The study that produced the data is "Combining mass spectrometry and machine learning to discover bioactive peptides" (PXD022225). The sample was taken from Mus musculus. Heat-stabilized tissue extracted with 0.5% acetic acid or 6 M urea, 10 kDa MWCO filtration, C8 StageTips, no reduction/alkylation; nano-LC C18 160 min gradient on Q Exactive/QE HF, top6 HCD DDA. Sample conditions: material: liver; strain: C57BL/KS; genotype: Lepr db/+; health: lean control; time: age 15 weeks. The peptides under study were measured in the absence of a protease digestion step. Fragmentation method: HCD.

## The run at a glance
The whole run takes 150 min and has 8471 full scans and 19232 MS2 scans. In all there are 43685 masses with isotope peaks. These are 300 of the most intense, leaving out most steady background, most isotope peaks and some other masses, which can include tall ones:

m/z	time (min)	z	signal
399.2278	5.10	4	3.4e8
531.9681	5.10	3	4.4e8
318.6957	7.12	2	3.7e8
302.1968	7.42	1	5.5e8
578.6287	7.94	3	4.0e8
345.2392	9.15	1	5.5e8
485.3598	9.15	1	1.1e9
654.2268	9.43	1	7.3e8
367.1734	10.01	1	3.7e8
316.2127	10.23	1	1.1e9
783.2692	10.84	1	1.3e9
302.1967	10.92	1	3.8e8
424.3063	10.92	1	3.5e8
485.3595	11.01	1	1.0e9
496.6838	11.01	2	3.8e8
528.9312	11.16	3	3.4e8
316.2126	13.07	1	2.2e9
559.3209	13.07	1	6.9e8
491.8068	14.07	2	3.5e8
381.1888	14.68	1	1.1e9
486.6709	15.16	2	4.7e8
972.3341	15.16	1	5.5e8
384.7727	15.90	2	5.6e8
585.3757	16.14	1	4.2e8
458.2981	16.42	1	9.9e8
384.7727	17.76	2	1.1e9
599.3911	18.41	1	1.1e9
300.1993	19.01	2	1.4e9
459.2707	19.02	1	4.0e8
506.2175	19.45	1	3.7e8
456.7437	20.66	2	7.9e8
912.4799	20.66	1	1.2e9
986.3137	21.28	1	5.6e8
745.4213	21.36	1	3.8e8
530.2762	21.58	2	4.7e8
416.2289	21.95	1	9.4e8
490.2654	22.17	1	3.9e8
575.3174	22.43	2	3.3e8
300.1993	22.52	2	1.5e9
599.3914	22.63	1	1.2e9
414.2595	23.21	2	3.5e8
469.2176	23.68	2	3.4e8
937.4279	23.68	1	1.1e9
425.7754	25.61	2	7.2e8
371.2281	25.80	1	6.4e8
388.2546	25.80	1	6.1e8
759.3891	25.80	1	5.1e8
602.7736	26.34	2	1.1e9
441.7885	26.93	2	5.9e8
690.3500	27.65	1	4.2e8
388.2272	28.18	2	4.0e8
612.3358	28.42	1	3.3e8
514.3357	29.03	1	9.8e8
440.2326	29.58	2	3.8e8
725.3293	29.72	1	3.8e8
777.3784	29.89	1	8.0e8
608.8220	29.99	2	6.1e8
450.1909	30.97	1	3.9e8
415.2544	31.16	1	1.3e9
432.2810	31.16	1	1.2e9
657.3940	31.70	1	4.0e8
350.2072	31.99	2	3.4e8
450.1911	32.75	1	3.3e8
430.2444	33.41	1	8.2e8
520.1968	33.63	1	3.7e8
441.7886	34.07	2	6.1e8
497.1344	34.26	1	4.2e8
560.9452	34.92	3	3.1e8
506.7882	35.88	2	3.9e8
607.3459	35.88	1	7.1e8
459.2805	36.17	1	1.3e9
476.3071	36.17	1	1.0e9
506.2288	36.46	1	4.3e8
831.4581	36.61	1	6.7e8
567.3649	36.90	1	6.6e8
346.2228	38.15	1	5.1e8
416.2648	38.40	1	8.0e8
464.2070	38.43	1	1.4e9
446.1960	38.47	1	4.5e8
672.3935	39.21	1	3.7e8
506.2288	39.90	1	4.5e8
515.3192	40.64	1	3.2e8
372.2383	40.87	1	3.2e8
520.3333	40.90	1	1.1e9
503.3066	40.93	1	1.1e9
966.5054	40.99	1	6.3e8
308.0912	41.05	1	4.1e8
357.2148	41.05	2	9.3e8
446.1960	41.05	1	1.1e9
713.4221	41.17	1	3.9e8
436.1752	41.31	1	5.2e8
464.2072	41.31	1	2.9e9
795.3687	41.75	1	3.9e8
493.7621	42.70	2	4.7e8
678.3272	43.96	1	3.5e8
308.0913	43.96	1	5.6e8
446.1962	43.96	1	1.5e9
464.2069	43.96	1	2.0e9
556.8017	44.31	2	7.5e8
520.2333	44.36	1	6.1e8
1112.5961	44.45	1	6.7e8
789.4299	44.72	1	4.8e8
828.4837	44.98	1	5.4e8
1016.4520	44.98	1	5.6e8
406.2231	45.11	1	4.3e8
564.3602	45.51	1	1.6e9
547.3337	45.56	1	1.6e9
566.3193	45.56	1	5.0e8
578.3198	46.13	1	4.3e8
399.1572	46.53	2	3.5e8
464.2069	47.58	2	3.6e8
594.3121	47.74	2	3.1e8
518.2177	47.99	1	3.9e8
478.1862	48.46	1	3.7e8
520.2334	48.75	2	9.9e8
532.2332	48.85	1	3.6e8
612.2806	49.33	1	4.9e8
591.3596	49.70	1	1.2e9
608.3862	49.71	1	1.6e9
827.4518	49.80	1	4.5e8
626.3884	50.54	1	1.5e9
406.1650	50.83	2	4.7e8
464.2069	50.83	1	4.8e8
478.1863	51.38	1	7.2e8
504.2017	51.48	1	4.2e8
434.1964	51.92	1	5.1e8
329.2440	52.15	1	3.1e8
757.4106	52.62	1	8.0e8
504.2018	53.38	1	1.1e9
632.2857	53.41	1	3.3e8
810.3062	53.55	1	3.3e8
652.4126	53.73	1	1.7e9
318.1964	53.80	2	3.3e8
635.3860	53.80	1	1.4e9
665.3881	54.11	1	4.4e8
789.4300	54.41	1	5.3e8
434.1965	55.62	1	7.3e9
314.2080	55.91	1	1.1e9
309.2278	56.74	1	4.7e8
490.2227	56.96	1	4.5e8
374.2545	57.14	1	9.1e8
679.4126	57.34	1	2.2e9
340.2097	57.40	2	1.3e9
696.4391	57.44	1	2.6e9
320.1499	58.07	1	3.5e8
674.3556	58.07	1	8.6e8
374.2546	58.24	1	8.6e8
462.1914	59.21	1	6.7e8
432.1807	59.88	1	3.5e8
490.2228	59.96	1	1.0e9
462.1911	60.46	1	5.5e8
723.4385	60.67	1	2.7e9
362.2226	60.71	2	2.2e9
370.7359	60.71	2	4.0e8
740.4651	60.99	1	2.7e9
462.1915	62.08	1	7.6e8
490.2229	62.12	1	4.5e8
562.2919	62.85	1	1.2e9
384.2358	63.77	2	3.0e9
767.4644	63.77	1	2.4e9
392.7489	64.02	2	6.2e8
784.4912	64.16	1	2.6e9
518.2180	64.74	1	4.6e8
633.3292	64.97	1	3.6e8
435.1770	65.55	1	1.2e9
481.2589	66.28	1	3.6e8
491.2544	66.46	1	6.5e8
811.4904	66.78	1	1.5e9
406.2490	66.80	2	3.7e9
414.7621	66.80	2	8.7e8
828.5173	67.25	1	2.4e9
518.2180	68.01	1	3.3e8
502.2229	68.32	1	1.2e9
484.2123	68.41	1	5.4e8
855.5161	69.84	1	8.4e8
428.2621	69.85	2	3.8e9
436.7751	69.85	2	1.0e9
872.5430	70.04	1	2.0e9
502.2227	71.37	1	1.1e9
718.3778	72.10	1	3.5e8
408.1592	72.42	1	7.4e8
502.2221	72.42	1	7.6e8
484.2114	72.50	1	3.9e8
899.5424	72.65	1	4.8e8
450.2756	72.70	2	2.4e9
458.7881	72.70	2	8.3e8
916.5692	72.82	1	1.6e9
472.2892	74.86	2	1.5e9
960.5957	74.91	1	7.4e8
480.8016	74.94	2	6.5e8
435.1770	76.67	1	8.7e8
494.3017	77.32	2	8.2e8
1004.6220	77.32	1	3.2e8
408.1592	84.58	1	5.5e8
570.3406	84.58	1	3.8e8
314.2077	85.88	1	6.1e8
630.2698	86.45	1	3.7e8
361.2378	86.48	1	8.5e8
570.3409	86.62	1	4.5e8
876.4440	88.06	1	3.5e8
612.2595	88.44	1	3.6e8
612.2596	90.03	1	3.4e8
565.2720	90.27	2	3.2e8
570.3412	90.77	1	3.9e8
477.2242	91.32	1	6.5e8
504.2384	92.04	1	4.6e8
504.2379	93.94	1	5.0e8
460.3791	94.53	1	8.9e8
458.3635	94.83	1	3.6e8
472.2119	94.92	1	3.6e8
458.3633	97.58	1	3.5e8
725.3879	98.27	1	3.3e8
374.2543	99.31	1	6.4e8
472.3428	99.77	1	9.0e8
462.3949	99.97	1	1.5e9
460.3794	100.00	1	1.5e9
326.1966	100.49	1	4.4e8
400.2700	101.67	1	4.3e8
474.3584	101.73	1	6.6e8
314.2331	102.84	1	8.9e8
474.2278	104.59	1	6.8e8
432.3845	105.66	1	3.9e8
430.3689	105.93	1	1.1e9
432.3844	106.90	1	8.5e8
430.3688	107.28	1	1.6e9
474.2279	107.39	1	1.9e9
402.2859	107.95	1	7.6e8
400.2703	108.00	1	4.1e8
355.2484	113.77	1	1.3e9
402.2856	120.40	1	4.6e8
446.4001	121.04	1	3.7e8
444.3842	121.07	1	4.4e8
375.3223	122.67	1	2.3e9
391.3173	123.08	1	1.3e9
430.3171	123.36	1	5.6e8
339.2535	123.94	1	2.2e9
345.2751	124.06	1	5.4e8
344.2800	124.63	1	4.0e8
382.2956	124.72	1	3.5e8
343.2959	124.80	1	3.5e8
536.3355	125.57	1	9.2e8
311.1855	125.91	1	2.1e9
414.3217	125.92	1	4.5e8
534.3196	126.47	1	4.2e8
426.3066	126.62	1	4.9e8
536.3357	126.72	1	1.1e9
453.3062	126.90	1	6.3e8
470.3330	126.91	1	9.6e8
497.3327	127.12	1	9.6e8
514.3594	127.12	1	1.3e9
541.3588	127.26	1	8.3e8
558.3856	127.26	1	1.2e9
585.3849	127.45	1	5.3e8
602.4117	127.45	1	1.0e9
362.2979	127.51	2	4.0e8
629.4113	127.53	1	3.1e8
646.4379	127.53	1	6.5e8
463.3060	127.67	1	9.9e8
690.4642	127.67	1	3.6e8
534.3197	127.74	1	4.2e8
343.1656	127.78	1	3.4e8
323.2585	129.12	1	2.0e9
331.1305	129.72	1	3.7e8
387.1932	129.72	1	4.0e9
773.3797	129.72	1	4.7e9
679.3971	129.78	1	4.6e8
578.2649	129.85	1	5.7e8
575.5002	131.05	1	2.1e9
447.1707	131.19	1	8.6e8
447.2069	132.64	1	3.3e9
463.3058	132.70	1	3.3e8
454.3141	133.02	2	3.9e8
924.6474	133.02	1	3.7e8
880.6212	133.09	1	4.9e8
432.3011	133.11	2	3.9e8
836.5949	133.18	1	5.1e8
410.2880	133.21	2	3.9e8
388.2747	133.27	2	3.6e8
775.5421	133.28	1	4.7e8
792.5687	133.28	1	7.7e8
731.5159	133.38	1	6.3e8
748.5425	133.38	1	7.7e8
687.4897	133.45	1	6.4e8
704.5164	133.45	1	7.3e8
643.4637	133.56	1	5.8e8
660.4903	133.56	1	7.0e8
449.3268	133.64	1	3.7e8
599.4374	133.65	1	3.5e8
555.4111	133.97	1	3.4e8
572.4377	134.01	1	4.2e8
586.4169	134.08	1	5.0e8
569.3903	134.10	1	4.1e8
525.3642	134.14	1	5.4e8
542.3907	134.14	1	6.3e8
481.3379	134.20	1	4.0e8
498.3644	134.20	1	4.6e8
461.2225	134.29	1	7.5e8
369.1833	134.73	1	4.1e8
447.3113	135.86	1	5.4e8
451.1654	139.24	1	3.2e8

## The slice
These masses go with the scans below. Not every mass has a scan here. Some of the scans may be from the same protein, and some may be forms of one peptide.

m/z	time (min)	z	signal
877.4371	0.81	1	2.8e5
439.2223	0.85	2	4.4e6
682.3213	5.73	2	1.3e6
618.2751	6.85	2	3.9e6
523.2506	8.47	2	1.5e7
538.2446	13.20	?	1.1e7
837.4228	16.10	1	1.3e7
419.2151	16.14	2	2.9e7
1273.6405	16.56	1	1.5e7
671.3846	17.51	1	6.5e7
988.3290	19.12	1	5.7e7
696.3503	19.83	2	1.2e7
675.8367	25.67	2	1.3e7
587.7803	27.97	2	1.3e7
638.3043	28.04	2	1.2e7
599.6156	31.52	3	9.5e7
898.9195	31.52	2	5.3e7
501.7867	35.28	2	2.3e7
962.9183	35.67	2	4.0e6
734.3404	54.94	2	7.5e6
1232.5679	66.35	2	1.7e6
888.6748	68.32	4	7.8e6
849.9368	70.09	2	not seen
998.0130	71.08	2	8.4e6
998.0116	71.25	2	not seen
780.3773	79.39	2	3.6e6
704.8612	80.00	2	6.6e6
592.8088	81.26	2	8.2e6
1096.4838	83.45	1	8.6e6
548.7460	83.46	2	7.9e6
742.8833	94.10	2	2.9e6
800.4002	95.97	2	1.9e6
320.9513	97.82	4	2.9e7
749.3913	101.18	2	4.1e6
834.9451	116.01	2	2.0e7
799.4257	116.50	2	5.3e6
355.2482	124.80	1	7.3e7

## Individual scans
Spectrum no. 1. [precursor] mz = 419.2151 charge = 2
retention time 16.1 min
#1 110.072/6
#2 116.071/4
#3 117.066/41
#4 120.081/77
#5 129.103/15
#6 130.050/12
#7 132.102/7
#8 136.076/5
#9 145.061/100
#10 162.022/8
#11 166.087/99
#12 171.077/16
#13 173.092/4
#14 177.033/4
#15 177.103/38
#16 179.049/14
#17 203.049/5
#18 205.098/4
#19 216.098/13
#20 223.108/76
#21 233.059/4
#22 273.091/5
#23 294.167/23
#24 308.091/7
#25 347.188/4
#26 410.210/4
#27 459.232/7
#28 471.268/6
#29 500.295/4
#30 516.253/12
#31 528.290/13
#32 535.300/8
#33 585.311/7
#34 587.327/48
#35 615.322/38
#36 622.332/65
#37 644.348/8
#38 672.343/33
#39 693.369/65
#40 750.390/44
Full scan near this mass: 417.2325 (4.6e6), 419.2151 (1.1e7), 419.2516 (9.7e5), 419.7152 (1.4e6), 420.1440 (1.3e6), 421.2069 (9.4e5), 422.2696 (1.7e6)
Sequence: SGASRGVGF, near certain, 99%
Protein: RNA-binding motif, single-stranded-interacting protein 1 (Rbms1, Q91W59) (or a close relative)
Labelled peaks:
117.066: a2+
120.081: imm. F
145.061: b2+
166.087: y1+
205.098: y2-H2O+
216.098: b3+
223.108: y2+
347.188: y7++
410.210: p-H2O++
459.232: b5+
516.253: b6+
535.300: y5+
587.327: a7+
615.322: b7+
622.332: y6+
644.348: a8+
672.343: b8+
693.369: y7+
750.390: y8+

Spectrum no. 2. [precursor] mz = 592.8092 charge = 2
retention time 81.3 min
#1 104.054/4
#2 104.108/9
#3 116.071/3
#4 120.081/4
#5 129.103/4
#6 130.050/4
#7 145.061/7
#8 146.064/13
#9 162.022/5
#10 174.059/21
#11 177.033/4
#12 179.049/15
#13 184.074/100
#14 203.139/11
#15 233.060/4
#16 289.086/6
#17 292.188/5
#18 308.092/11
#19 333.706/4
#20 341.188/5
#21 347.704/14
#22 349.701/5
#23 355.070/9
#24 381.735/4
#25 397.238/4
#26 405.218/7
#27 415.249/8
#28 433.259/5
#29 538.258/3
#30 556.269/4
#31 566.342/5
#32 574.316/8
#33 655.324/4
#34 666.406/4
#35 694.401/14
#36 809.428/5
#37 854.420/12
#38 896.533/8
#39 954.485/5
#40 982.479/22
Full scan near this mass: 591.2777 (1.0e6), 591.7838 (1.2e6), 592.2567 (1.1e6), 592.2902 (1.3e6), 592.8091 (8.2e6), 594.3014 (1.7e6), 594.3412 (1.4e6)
Sequence: (ac)-MDPLRAQQLA, near certain, 99%
Protein: Mitochondrial import inner membrane translocase subunit Tim10 (Timm10, P62073)
Labelled peaks:
104.054: imm. M
146.064: a1+
174.059: b1+
203.139: y2+
289.086: b2+
566.342: internal PLRAQ
655.324: b5+
694.401: internal PLRAQQ
854.420: b7+
896.533: y8+
954.485: a8+
982.479: b8+

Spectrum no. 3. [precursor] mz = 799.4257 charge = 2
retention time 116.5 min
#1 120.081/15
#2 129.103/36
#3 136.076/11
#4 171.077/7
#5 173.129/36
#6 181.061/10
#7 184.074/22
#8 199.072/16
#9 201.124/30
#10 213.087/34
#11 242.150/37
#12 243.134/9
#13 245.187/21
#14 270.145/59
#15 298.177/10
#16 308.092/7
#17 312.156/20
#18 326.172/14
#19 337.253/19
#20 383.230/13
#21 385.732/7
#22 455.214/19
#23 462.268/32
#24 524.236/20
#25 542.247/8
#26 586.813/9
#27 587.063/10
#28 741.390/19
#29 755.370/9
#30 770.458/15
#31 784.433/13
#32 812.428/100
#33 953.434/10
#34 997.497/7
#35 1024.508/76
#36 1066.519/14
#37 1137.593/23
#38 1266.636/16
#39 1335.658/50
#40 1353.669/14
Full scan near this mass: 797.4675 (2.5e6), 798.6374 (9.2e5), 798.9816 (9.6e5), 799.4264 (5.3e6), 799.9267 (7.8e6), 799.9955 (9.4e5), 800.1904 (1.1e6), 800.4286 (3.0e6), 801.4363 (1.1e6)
Sequence: (ac)-AGVLSRDAPDIESIL, near certain, 99%
Protein: Dihydropyrimidine dehydrogenase [NADP(+)] (Dpyd, Q8CHR6)
Labelled peaks:
171.077: b2+
173.129: internal LS-CO
201.124: internal LS
213.087: internal PD
242.150: a3+
243.134: internal IE
245.187: y2+
270.145: b3+
326.172: internal PDI
383.230: b4+
455.214: internal PDIE
542.247: internal PDIES
741.390: b7+
784.433: a8+
812.428: b8+
1024.508: b10+
1137.593: b11+
1266.636: b12+
1335.658: b13-H2O+
1353.669: b13+

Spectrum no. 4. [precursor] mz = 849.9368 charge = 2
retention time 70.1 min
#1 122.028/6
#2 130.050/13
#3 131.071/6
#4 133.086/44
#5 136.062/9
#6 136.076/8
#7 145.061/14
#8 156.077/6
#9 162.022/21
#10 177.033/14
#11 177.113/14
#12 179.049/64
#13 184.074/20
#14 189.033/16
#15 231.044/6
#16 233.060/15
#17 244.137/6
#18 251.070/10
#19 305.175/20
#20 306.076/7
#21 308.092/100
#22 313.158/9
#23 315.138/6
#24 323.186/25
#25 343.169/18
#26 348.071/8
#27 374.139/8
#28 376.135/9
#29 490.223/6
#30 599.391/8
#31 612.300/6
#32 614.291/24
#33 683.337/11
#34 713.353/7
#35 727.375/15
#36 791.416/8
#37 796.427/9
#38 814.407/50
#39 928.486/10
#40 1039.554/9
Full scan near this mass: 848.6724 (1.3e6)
Sequence: (ac)-SGRVGDLSPKQEEALA, very likely, 90%
Protein: SEC14-like protein 2 (Sec14l2, Q99J08)
Labelled peaks:
130.050: b1+
343.169: b3+
612.300: internal PKQEE
614.291: b6+
683.337: internal PKQEEA
713.353: b13++
727.375: b7+
814.407: b8+
1039.554: b10+

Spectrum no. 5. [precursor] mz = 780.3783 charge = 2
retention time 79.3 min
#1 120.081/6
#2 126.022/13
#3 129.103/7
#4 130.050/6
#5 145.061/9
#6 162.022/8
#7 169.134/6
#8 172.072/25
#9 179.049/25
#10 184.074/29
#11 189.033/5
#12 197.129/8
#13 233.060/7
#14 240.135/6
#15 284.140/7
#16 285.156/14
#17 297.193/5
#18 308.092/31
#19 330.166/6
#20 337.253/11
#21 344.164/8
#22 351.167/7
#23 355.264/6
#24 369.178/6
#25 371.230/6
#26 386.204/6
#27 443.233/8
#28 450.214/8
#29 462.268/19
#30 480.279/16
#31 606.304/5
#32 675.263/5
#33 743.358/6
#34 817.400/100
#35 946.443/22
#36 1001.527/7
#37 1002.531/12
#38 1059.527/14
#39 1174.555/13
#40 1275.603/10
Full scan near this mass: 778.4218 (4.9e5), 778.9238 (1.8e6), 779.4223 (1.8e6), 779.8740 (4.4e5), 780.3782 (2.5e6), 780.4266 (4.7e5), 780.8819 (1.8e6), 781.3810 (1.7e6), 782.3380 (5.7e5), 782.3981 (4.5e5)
Sequence: GNLTDLEPNGVRSGM, near certain, 99%
Protein: 4-hydroxyphenylpyruvate dioxygenase (Hpd, P49429)
Labelled peaks:
145.061: internal SG
172.072: b2+
285.156: b3+
330.166: internal LTD
369.178: b4-NH3+
386.204: b4+
450.214: y4+
606.304: y6+
743.358: b7+
817.400: y8+
946.443: y9+
1059.527: y10+
1174.555: y11+
1275.603: y12+

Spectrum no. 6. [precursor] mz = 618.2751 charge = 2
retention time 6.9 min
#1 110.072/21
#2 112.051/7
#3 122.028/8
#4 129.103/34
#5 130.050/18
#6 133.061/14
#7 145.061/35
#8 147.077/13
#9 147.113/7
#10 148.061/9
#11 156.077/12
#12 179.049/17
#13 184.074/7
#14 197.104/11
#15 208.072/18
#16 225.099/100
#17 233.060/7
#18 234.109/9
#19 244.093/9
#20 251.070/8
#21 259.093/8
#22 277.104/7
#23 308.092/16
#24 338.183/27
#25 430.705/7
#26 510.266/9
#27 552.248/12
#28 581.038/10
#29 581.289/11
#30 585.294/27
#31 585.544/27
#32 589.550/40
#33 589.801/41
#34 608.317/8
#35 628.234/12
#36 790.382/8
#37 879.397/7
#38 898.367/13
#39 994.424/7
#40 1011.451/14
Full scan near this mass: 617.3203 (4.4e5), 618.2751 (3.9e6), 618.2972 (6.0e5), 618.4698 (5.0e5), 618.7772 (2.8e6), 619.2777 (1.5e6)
Sequence: SHLGNVHDQDN, near certain, 99%
Protein: PEST proteolytic signal-containing nuclear protein (Pcnp, Q6P8I4)
Labelled peaks:
110.072: imm. H
133.061: y1+
197.104: a2+
225.099: b2+
338.183: b3+
430.705: b8++
552.248: b10++
608.317: b6+
628.234: y5+
898.367: y8+
994.424: y9-NH3+
1011.451: y9+

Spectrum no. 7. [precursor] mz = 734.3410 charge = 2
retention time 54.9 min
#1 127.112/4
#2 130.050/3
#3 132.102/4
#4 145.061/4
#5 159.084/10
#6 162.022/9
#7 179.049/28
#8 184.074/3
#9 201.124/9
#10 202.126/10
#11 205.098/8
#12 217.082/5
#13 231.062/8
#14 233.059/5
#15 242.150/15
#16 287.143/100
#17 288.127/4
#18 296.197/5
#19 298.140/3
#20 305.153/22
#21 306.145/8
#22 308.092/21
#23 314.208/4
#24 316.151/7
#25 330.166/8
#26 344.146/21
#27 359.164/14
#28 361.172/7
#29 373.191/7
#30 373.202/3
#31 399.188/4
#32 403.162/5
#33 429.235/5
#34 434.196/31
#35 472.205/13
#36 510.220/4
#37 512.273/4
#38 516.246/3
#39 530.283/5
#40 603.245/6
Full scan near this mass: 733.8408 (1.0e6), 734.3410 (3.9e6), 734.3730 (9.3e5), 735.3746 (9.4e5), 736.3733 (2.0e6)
Sequence: no reliable match

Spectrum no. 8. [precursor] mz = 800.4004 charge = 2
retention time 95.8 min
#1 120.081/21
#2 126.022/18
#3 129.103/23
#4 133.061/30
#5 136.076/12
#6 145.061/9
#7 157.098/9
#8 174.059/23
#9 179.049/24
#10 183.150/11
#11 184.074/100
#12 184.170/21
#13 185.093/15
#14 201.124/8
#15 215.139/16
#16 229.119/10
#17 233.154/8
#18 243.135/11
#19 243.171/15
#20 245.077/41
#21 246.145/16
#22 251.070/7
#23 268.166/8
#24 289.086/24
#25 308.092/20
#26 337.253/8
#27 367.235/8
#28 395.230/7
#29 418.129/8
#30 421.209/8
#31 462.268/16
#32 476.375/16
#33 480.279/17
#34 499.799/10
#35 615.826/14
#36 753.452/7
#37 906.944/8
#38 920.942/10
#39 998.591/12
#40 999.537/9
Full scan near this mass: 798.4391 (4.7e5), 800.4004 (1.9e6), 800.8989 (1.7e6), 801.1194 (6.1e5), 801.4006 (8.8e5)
Sequence: (ac)-MDEPSPLAKTLELN, very likely, 90%
Protein: Acetyl-CoA carboxylase 1 (Acaca, Q5SWU9)
Labelled peaks:
133.061: y1+
174.059: b1+
229.119: y2-NH3+
246.145: y2+
289.086: b2+
395.230: internal PSPL
418.129: b3+
499.799: y9++
998.591: y9+

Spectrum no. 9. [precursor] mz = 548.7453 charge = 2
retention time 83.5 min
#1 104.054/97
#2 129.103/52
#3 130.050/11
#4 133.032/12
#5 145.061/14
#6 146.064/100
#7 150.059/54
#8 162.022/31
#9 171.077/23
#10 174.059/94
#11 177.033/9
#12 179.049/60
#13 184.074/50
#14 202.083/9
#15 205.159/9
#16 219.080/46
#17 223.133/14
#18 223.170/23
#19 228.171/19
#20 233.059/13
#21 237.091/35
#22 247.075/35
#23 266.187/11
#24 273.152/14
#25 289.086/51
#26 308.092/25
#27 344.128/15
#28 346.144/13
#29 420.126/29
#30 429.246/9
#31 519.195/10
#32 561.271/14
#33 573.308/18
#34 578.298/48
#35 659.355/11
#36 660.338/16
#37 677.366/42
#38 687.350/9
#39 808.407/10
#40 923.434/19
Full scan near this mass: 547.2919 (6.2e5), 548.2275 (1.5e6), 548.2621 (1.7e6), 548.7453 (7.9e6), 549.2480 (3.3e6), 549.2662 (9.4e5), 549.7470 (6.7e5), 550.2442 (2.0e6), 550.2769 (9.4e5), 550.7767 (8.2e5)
Sequence: (ac)-MDMVKVNSM, near certain, 99%
Protein: 2-oxo-4-hydroxy-4-carboxy-5-ureidoimidazoline decarboxylase (Urad, Q283N4)
Labelled peaks:
104.054: imm. M
146.064: a1+
150.059: y1+
174.059: b1+
184.074: internal NS-H2O
202.083: internal NS
219.080: y2-H2O+
228.171: internal VK
237.091: y2+
247.075: internal DM
289.086: b2+
346.144: internal DMV
420.126: b3+
429.246: internal KVNS
519.195: b4+
561.271: y5-NH3+
578.298: y5+
659.355: y6-H2O+
660.338: y6-NH3+
677.366: y6+
808.407: y7+
923.434: y8+

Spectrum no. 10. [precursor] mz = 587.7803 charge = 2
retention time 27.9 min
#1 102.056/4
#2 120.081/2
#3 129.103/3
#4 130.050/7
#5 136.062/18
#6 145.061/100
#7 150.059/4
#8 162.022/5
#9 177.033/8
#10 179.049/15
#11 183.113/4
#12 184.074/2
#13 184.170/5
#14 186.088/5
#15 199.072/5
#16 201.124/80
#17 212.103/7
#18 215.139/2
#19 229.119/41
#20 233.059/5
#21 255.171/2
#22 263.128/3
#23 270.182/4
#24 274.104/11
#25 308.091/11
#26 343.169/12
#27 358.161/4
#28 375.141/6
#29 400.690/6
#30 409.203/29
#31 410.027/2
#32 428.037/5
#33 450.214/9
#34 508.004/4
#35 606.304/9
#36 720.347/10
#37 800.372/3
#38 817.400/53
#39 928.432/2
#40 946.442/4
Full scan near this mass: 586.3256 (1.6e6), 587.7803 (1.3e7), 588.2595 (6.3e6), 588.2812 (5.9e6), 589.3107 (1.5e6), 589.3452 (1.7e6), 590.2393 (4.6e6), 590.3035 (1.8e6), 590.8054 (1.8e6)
Relative to scan 5, this peptide measures about 385.20 Da lighter. Shared peaks include scan 5's y4+, y6+, y8+ and y9+. Shifted by that mass: scan 5's b7+ to 358.161 (b3+ here).
Sequence: DLEPNGVRSGM, near certain, 99%
Protein: 4-hydroxyphenylpyruvate dioxygenase (Hpd, P49429)
Labelled peaks:
102.056: imm. E
145.061: internal SG
150.059: y1+
201.124: a2+
212.103: internal PN
229.119: b2+
358.161: b3+
400.690: y8-NH3++
409.203: y8++
450.214: y4+
606.304: y6+
720.347: y7+
800.372: y8-NH3+
817.400: y8+
928.432: y9-H2O+
946.442: y9+

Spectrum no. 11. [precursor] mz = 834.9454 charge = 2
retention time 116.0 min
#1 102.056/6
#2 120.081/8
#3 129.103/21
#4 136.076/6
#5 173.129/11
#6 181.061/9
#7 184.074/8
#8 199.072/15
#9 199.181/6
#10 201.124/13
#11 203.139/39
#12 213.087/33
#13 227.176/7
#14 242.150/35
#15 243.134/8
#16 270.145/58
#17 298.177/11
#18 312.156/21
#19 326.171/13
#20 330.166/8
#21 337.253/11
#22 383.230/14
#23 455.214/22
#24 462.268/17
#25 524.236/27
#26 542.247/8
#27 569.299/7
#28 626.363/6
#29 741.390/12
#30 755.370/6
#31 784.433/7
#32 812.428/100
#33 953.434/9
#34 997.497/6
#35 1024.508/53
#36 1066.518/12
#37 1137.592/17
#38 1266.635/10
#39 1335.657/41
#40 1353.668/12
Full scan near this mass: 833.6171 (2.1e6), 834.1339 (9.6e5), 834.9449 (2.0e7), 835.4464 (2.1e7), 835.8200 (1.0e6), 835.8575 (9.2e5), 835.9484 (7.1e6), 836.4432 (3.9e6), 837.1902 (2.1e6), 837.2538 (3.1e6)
Relative to scan 3, the neutral mass is about 71.04 Da heavier. The peaks in common include scan 3's b3+, b4+, b7+, b8+, b10+, b11+, b12+ and b13+.
Sequence: (ac)-AGVLSRDAPDIESILA, near certain, 99%
Protein: Dihydropyrimidine dehydrogenase [NADP(+)] (Dpyd, Q8CHR6)
Labelled peaks:
102.056: imm. E
173.129: internal LS-CO
199.181: internal IL-CO
201.124: internal LS
203.139: y2+
213.087: internal PD
227.176: internal IL
242.150: a3+
243.134: internal IE
270.145: b3+
312.156: internal IES-H2O
326.171: internal PDI
330.166: internal IES
383.230: b4+
455.214: internal PDIE
542.247: internal PDIES
569.299: b11++
626.363: b6+
741.390: b7+
784.433: a8+
812.428: b8+
1024.508: b10+
1137.592: b11+
1266.635: b12+
1335.657: b13-H2O+
1353.668: b13+

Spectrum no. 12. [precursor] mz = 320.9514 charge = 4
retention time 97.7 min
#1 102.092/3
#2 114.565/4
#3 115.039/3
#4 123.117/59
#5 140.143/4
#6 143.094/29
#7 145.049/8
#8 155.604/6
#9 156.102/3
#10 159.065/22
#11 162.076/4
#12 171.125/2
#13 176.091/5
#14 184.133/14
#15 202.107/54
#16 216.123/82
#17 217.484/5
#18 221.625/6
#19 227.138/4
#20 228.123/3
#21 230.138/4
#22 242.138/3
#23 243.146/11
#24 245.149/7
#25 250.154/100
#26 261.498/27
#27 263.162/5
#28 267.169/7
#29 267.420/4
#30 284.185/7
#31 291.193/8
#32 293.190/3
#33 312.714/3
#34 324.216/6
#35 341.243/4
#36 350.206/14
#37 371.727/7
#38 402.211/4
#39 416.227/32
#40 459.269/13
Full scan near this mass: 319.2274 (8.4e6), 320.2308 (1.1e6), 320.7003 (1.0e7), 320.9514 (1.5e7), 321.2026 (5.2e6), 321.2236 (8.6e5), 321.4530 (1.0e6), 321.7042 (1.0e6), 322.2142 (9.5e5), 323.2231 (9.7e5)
Sequence: no reliable match

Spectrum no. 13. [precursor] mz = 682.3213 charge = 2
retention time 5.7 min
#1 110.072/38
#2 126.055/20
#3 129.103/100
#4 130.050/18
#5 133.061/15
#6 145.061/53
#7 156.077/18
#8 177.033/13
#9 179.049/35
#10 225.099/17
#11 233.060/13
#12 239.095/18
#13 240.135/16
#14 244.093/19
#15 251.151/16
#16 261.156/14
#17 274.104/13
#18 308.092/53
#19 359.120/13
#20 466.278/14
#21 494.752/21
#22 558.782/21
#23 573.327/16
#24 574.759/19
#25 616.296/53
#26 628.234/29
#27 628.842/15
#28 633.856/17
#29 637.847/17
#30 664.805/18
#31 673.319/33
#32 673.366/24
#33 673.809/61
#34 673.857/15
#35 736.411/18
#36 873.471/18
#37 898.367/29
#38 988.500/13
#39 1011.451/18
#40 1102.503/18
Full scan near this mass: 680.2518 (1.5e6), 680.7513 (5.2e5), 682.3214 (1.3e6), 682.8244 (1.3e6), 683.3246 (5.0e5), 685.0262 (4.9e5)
Against scan 6, this peptide measures about 128.09 Da heavier. Recurring here: that scan's y1+, y5+, y8+ and y9+. Shifted by that mass, divided by the ion's charge: scan 6's b3+ to 466.278 (b4+ here), b6+ to 736.411 (b7+ here), b8++ to 494.752 (b9++ here), b10++ to 616.296 (b11++ here).
Sequence: KSHLGNVHDQDN, near certain, 99%
Protein: PEST proteolytic signal-containing nuclear protein (Pcnp, Q6P8I4)
Labelled peaks:
110.072: imm. H
133.061: y1+
225.099: internal SH
244.093: internal DQ
251.151: internal HL
359.120: y3-NH3+
466.278: b4+
494.752: b9++
558.782: b10++
574.759: y10++
616.296: b11++
628.234: y5+
673.319: p-H2O++
673.809: p-NH3++
736.411: b7+
873.471: b8+
898.367: y8+
988.500: b9+
1011.451: y9+

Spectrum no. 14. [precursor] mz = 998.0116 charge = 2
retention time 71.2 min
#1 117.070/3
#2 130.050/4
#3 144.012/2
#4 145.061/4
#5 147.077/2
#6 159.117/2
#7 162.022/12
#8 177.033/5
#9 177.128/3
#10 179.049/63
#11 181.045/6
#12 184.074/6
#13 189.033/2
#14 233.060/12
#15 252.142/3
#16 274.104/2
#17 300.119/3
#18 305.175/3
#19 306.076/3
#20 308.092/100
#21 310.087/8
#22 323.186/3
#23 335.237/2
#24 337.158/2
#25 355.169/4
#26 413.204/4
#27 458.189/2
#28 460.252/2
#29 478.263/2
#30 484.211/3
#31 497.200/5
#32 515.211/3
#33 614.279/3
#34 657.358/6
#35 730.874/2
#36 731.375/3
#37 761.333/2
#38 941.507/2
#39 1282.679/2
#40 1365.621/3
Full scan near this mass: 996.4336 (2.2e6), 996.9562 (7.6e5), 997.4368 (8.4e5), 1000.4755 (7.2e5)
Sequence: (ac)-AADGTGVVGGGAVGGGLPKDGLQ, very likely, 90%
Protein: Choline/ethanolamine kinase (Chkb, O55229)
Labelled peaks:
130.050: y1-NH3+
147.077: y1+
300.119: b3+
458.189: b5+
497.200: b6-H2O+
515.211: b6+
614.279: b7+
657.358: y6+
941.507: y10+
1282.679: y15+

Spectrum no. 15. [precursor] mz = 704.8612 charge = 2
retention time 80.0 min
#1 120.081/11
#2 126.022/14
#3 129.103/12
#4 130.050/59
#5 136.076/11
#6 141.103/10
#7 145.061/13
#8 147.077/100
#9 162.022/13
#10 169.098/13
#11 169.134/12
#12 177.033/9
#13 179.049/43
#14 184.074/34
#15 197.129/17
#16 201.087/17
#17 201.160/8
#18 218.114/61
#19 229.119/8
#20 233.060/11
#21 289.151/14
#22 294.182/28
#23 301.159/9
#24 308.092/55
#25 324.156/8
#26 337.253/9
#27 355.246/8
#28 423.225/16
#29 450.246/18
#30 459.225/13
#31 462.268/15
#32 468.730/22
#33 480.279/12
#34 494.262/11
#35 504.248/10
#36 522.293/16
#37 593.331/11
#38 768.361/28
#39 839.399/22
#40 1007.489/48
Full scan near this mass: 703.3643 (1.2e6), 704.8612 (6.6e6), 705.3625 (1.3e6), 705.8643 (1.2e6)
Sequence: APPEVVMDPALAAQ, near certain, 99%
Protein: GTP-binding nuclear protein Ran (Ran, P62827) (or a close relative)
Labelled peaks:
130.050: y1-NH3+
141.103: a2+
147.077: y1+
169.098: b2+
201.087: y2-NH3+
218.114: y2+
229.119: internal EV
289.151: y3+
324.156: internal PPE
423.225: internal PPEV
459.225: internal EVVM
494.262: b5+
522.293: internal PPEVV
593.331: b6+
839.399: b8+
1007.489: b10+

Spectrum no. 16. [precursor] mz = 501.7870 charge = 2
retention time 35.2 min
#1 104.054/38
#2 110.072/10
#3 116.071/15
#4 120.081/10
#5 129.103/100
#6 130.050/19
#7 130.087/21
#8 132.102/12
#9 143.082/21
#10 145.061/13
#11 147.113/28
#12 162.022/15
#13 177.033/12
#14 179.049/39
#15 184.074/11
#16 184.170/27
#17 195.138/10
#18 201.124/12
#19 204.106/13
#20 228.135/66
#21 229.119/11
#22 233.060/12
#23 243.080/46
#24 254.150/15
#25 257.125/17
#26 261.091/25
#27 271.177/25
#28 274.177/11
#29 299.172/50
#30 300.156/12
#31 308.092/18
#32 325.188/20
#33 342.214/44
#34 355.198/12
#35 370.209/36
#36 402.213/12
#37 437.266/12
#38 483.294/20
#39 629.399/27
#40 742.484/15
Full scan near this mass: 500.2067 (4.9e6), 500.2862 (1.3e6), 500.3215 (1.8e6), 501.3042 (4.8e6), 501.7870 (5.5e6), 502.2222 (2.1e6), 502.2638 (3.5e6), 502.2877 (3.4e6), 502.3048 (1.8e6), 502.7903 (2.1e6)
Sequence: unknown

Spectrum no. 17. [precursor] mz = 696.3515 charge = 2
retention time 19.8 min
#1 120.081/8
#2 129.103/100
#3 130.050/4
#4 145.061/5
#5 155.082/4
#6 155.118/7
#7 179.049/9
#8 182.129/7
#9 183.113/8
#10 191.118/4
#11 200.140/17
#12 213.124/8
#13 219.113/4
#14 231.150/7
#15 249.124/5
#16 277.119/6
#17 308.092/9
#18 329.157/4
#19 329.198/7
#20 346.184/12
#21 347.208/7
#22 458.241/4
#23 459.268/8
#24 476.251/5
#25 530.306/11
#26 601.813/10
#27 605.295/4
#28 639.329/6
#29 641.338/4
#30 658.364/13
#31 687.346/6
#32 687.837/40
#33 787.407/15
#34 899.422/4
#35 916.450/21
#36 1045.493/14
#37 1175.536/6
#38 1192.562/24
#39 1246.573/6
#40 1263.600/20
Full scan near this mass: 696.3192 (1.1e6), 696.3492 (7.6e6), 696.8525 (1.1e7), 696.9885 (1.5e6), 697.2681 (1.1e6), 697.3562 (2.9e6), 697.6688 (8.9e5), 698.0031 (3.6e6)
Sequence: KAFEEEQALRGN, near certain, 99%
Protein: 4-hydroxyphenylpyruvate dioxygenase (Hpd, P49429)
Labelled peaks:
120.081: imm. F
182.129: b2-H2O+
183.113: b2-NH3+
191.118: internal AF-CO
200.140: b2+
219.113: internal AF
249.124: internal FE-CO
277.119: internal FE
329.157: y3-NH3+
329.198: b3-H2O+
346.184: y3+
347.208: b3+
458.241: b4-H2O+
459.268: y4+
476.251: b4+
530.306: y5+
601.813: b10++
605.295: b5+
641.338: y6-NH3+
658.364: y6+
687.346: p-H2O++
687.837: p-NH3++
787.407: y7+
899.422: y8-NH3+
916.450: y8+
1045.493: y9+
1175.536: y10-NH3+
1192.562: y10+
1246.573: y11-NH3+
1263.600: y11+

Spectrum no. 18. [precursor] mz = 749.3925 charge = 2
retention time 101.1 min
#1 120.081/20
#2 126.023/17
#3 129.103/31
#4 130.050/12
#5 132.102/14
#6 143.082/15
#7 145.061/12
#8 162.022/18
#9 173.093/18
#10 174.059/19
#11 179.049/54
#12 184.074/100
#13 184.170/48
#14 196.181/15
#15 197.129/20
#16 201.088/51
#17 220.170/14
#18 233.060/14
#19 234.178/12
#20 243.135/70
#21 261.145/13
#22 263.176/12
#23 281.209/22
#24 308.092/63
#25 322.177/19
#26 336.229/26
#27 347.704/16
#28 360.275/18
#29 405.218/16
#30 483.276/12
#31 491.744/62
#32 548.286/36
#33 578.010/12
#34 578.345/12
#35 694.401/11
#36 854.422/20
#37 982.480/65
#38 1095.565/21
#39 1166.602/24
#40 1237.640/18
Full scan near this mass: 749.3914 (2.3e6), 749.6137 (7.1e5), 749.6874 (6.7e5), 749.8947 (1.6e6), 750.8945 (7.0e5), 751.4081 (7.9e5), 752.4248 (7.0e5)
Relative to scan 2, the neutral mass is about 313.17 Da heavier. Shared peaks include scan 2's b1+, b7+ and b8+.
Sequence: (ac)-MDPLRAQQLAAEL, near certain, 99%
Protein: Mitochondrial import inner membrane translocase subunit Tim10 (Timm10, P62073)
Labelled peaks:
132.102: y1+
174.059: b1+
243.135: y2-H2O+
261.145: y2+
491.744: b8++
548.286: b9++
694.401: internal PLRAQQ
854.422: b7+
982.480: b8+
1095.565: b9+
1166.602: b10+
1237.640: b11+

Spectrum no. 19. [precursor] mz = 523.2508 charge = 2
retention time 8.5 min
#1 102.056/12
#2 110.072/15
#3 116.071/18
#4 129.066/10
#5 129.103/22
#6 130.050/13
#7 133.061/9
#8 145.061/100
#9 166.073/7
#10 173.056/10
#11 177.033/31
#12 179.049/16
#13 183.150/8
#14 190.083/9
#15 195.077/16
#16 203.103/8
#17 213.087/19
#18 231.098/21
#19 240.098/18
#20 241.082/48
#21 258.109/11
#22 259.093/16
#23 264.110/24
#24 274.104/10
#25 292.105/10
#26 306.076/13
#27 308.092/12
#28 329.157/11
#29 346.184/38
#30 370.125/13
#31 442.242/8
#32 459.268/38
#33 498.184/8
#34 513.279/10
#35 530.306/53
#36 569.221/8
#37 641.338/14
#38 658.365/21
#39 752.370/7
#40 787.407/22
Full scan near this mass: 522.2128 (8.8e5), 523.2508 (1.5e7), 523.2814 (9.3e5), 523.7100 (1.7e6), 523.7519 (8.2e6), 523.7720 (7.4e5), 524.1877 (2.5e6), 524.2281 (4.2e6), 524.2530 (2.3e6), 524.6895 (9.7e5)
Compared with scan 17, this peptide measures about 346.20 Da lighter. Shared peaks include scan 17's y3+, y4+, y5+, y6+ and y7+. Moved by the same mass: scan 17's b5+ to 259.093 (b2+ here).
Sequence: EEEQALRGN, near certain, 99%
Protein: 4-hydroxyphenylpyruvate dioxygenase (Hpd, P49429)
Labelled peaks:
102.056: a1+
133.061: y1+
173.056: y2-NH3+
190.083: y2+
231.098: a2+
240.098: internal EQ-H2O
241.082: b2-H2O+
258.109: internal EQ
259.093: b2+
329.157: y3-NH3+
346.184: y3+
370.125: b3-H2O+
442.242: y4-NH3+
459.268: y4+
498.184: b4-H2O+
513.279: y5-NH3+
530.306: y5+
569.221: b5-H2O+
641.338: y6-NH3+
658.365: y6+
787.407: y7+

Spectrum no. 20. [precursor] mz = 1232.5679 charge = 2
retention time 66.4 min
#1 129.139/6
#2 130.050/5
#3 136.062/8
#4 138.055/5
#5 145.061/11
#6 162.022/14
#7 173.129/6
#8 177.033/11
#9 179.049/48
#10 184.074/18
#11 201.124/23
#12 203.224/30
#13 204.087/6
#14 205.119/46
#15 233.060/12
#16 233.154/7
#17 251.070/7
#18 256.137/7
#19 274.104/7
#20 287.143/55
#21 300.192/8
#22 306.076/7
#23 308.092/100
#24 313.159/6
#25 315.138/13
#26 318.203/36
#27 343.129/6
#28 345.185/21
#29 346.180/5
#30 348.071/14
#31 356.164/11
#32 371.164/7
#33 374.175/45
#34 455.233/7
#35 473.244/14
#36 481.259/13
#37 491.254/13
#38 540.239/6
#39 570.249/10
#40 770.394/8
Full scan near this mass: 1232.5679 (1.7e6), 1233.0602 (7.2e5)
Sequence: PLVTEETPPPPGEAGSEEDDEVVA, toss-up, 60%
Protein: NFU1 iron-sulfur cluster scaffold homolog, mitochondrial (Nfu1, Q9QZ23), if the peptide is right
Labelled peaks:
770.394: b7+

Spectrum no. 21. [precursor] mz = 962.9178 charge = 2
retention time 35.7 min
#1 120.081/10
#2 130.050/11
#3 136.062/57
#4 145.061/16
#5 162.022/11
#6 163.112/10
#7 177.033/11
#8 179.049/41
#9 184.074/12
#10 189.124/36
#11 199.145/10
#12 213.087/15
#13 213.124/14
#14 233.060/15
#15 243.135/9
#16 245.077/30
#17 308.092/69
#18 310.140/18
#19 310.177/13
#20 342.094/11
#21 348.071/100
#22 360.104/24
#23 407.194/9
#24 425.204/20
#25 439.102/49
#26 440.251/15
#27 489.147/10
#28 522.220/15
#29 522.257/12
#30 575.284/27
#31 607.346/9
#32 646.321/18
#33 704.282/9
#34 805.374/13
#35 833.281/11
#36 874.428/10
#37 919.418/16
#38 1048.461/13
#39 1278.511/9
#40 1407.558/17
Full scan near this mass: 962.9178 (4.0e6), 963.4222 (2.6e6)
Sequence: ETPPPPGEAGSEEDDEVVA, toss-up, 60%
Protein: NFU1 iron-sulfur cluster scaffold homolog, mitochondrial (Nfu1, Q9QZ23), if the peptide is right
Labelled peaks:
189.124: y2+
213.087: b2-H2O+
310.140: b3-H2O+
407.194: b4-H2O+
425.204: b4+
522.257: b5+
805.374: b8+

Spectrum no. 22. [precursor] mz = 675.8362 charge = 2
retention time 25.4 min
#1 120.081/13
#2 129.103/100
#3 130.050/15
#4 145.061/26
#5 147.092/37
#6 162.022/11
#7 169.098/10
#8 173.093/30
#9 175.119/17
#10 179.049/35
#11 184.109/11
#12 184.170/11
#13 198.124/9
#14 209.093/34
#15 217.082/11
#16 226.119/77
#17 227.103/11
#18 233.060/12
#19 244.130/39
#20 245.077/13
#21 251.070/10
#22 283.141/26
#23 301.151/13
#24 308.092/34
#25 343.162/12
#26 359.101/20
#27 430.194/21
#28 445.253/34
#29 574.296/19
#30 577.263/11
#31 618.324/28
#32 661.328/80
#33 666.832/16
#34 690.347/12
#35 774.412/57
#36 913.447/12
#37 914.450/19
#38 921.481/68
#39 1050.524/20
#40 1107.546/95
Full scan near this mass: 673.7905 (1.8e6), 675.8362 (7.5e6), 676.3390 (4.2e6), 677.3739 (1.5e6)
Sequence: DKGEFLSEGGGVR, near certain, 99%
Protein: Fibrinogen alpha chain (Fga, E9PV24)
Labelled peaks:
120.081: imm. F
175.119: y1+
217.082: internal SE
226.119: b2-H2O+
227.103: b2-NH3+
244.130: b2+
283.141: b3-H2O+
301.151: b3+
430.194: b4+
445.253: y5+
574.296: y6+
577.263: b5+
618.324: y12++
661.328: y7+
666.832: p-H2O++
690.347: b6+
774.412: y8+
921.481: y9+
1050.524: y10+
1107.546: y11+

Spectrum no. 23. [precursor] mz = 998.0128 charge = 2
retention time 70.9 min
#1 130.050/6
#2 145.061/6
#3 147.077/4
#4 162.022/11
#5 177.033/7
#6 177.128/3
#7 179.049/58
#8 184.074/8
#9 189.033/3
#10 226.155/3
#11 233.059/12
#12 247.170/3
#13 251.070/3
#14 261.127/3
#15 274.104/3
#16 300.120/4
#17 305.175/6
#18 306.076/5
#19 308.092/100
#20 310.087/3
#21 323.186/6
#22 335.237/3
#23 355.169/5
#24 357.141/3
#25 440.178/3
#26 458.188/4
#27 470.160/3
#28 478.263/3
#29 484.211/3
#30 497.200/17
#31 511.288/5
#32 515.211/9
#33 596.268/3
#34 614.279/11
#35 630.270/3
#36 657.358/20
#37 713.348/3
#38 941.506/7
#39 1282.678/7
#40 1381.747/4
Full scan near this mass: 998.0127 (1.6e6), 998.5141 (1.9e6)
Same precursor as scan 14 and at about the same time. Shared peaks include that scan's b3+, b5+, b6+, b7+, y1+, y6+, y10+ and y15+.
Sequence: (ac)-AADGTGVVGGGAVGGGLPKDGLQ, very likely, 90%
Protein: Choline/ethanolamine kinase (Chkb, O55229)
Labelled peaks:
130.050: y1-NH3+
147.077: y1+
274.104: internal DGT
300.120: b3+
357.141: b4+
440.178: b5-H2O+
458.188: b5+
497.200: b6-H2O+
511.288: internal PKDGL
515.211: b6+
596.268: b7-H2O+
614.279: b7+
657.358: y6+
713.348: b8+
941.506: y10+
1282.678: y15+
1381.747: y16+

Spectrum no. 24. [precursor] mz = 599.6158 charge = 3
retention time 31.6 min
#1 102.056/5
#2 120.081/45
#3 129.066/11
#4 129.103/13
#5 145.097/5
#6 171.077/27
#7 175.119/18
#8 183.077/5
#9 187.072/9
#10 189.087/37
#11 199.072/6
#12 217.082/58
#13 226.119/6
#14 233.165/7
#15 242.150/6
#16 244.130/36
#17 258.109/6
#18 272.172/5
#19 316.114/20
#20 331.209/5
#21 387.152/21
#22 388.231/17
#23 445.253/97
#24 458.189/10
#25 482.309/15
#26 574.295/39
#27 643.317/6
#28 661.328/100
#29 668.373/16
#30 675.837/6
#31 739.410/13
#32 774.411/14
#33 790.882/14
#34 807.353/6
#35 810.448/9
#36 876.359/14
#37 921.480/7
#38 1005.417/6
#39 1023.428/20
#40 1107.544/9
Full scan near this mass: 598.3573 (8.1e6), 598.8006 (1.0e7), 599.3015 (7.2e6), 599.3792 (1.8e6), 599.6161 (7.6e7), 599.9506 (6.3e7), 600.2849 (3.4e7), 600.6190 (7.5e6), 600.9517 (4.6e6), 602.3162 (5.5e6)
Compared with scan 22, the neutral mass is about 446.17 Da heavier. The peaks in common include scan 22's y1+, y5+, y6+, y7+, y8+, y9+ and y11+. Moved by the same mass: scan 22's b4+ to 876.359 (b8+ here), b5+ to 1023.428 (b9+ here).
Sequence: TDTEDKGEFLSEGGGVR, near certain, 99%
Protein: Fibrinogen alpha chain (Fga, E9PV24)
Labelled peaks:
102.056: imm. E
120.081: imm. F
175.119: y1+
187.072: internal GE
189.087: a2+
199.072: b2-H2O+
217.082: b2+
244.130: internal DK
331.209: y3+
388.231: y4+
445.253: y5+
574.295: y6+
643.317: y7-H2O+
661.328: y7+
675.837: y13++
774.411: y8+
790.882: y15++
876.359: b8+
921.480: y9+
1005.417: b9-H2O+
1023.428: b9+
1107.544: y11+

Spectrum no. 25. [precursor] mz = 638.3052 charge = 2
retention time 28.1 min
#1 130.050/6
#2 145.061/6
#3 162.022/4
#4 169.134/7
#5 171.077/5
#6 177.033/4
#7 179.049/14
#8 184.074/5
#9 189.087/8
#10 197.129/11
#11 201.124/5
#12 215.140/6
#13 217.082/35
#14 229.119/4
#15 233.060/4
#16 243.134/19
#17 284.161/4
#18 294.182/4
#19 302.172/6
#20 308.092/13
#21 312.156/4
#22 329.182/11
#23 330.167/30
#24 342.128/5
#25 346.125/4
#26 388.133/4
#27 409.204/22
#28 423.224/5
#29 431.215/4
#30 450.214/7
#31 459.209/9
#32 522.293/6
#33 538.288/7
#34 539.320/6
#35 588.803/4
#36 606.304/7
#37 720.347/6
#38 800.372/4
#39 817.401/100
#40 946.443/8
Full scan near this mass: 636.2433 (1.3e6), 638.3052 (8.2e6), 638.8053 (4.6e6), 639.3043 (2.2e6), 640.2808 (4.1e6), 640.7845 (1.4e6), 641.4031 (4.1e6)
Relative to scan 10, the neutral mass is about 101.05 Da heavier. The peaks in common include that scan's y4+, y6+, y7+, y8+, y8++ and y9+. Moved by the same mass: that scan's b2+ to 330.167 (b3+ here), b3+ to 459.209 (b4+ here).
Sequence: TDLEPNGVRSGM, near certain, 99%
Protein: 4-hydroxyphenylpyruvate dioxygenase (Hpd, P49429)
Labelled peaks:
145.061: internal SG
189.087: a2+
201.124: internal DL-CO
215.140: internal LE-CO
217.082: b2+
229.119: internal DL
243.134: internal LE
302.172: a3+
312.156: b3-H2O+
330.167: b3+
409.204: y8++
431.215: a4+
450.214: y4+
459.209: b4+
606.304: y6+
720.347: y7+
800.372: y8-NH3+
817.401: y8+
946.443: y9+

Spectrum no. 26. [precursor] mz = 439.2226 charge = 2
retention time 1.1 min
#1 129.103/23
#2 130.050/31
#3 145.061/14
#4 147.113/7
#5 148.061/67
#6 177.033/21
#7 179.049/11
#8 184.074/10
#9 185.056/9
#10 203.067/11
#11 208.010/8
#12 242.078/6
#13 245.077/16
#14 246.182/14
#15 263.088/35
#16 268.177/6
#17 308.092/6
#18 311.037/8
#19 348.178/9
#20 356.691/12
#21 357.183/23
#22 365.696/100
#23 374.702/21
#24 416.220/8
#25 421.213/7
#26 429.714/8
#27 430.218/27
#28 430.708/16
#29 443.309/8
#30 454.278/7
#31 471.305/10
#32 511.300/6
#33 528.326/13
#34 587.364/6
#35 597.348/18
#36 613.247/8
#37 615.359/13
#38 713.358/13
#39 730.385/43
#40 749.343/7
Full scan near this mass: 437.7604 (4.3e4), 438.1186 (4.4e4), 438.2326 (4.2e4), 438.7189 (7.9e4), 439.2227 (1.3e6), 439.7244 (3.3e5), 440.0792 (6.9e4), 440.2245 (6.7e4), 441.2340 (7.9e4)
Sequence: KRSVGSDE, near certain, 99%
Protein: Translocon-associated protein subunit alpha (Ssr1, Q9CY50)
Labelled peaks:
130.050: y1-H2O+
145.061: internal GS
148.061: y1+
185.056: internal SD-H2O
203.067: internal SD
245.077: y2-H2O+
263.088: y2+
268.177: b2-NH3+
356.691: b7-H2O++
357.183: b7-NH3++
365.696: b7++
430.218: p-H2O++
430.708: p-NH3++
443.309: a4+
454.278: b4-NH3+
471.305: b4+
511.300: b5-NH3+
528.326: b5+
587.364: a6+
597.348: b6-H2O+
615.359: b6+
713.358: b7-NH3+
730.385: b7+
749.343: y7+

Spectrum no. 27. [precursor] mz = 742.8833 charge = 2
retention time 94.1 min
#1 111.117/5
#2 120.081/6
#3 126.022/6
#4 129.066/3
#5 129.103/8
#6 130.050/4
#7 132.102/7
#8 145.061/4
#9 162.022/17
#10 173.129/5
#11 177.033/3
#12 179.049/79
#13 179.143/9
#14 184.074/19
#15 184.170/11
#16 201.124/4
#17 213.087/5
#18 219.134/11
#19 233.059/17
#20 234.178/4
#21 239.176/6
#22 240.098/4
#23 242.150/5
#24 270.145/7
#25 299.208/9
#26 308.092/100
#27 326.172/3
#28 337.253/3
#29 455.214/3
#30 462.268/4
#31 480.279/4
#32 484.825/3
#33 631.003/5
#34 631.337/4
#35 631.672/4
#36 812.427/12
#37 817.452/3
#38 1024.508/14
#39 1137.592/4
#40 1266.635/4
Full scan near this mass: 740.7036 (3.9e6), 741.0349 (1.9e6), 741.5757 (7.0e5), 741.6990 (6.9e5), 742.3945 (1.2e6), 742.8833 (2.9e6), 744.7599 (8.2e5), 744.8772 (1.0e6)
Compared with scan 3, this peptide measures about 113.08 Da lighter. The peaks in common include that scan's b3+, b8+, b10+, b11+ and b12+. Moved by the same mass: scan 3's y2+ to 132.102 (y1+ here).
Sequence: (ac)-AGVLSRDAPDIESI, very likely, 90%
Protein: Dihydropyrimidine dehydrogenase [NADP(+)] (Dpyd, Q8CHR6)
Labelled peaks:
132.102: y1+
201.124: y2-H2O+
219.134: y2+
242.150: a3+
270.145: b3+
812.427: b8+
1024.508: b10+
1137.592: b11+
1266.635: b12+

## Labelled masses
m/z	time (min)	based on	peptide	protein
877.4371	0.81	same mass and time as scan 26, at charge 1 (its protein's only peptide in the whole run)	KRSVGSDE	Ssr1 (rests on one peptide)
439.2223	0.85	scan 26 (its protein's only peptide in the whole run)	KRSVGSDE	Ssr1 (rests on one peptide)
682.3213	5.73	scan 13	KSHLGNVHDQDN	Pcnp
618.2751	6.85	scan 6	SHLGNVHDQDN	Pcnp
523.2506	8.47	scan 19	EEEQALRGN	Hpd
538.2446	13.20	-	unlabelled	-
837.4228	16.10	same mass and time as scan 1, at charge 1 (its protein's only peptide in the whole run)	SGASRGVGF	Rbms1 (or a close relative) (rests on one peptide)
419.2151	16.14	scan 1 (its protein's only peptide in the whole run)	SGASRGVGF	Rbms1 (or a close relative) (rests on one peptide)
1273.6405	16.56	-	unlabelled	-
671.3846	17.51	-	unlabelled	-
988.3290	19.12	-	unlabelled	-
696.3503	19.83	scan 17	KAFEEEQALRGN	Hpd
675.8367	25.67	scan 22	DKGEFLSEGGGVR	Fga
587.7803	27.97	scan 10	DLEPNGVRSGM	Hpd
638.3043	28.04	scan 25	TDLEPNGVRSGM	Hpd
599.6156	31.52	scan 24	TDTEDKGEFLSEGGGVR	Fga
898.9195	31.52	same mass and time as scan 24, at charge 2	TDTEDKGEFLSEGGGVR	Fga
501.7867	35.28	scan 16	unlabelled	-
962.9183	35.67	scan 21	ETPPPPGEAGSEEDDEVVA (uncertain)	Nfu1, if the peptide is right
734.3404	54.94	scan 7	unlabelled	-
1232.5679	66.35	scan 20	PLVTEETPPPPGEAGSEEDDEVVA (uncertain)	Nfu1, if the peptide is right
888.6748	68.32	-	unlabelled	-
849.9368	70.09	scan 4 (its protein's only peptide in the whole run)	(ac)-SGRVGDLSPKQEEALA	Sec14l2 (rests on one peptide)
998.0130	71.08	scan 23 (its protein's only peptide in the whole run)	(ac)-AADGTGVVGGGAVGGGLPKDGLQ	Chkb (rests on one peptide)
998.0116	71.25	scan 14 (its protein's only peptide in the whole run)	(ac)-AADGTGVVGGGAVGGGLPKDGLQ	Chkb (rests on one peptide)
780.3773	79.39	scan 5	GNLTDLEPNGVRSGM	Hpd
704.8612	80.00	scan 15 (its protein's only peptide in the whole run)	APPEVVMDPALAAQ	Ran (or a close relative) (rests on one peptide)
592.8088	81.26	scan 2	(ac)-MDPLRAQQLA	Timm10
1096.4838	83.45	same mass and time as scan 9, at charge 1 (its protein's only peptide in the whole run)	(ac)-MDMVKVNSM	Urad (rests on one peptide)
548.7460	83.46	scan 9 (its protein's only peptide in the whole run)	(ac)-MDMVKVNSM	Urad (rests on one peptide)
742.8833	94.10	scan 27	(ac)-AGVLSRDAPDIESI	Dpyd
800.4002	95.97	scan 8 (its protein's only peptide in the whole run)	(ac)-MDEPSPLAKTLELN	Acaca (rests on one peptide)
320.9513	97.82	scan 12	unlabelled	-
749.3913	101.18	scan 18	(ac)-MDPLRAQQLAAEL	Timm10
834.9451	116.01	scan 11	(ac)-AGVLSRDAPDIESILA	Dpyd
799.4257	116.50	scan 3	(ac)-AGVLSRDAPDIESIL	Dpyd
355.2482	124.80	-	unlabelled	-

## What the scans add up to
- Scans 2 and 18: 2 peptides of Mitochondrial import inner membrane translocase subunit Tim10 (Timm10, P62073). These scans cover residues 1-13 of its 90 residues.
- Scans 3, 11 and 27: 3 peptides of Dihydropyrimidine dehydrogenase [NADP(+)] (Dpyd, Q8CHR6). These scans cover residues 2-17 of its 1025 residues.
- Scans 5, 10, 17, 19 and 25: 5 peptides of 4-hydroxyphenylpyruvate dioxygenase (Hpd, P49429). These scans cover residues 369-393 of its 393 residues.
- Scans 6 and 13: 2 peptides of PEST proteolytic signal-containing nuclear protein (Pcnp, Q6P8I4). These scans cover residues 167-178 of its 178 residues.
- Scans 22 and 24: 2 peptides of Fibrinogen alpha chain (Fga, E9PV24). These scans cover residues 20-36 of its 789 residues.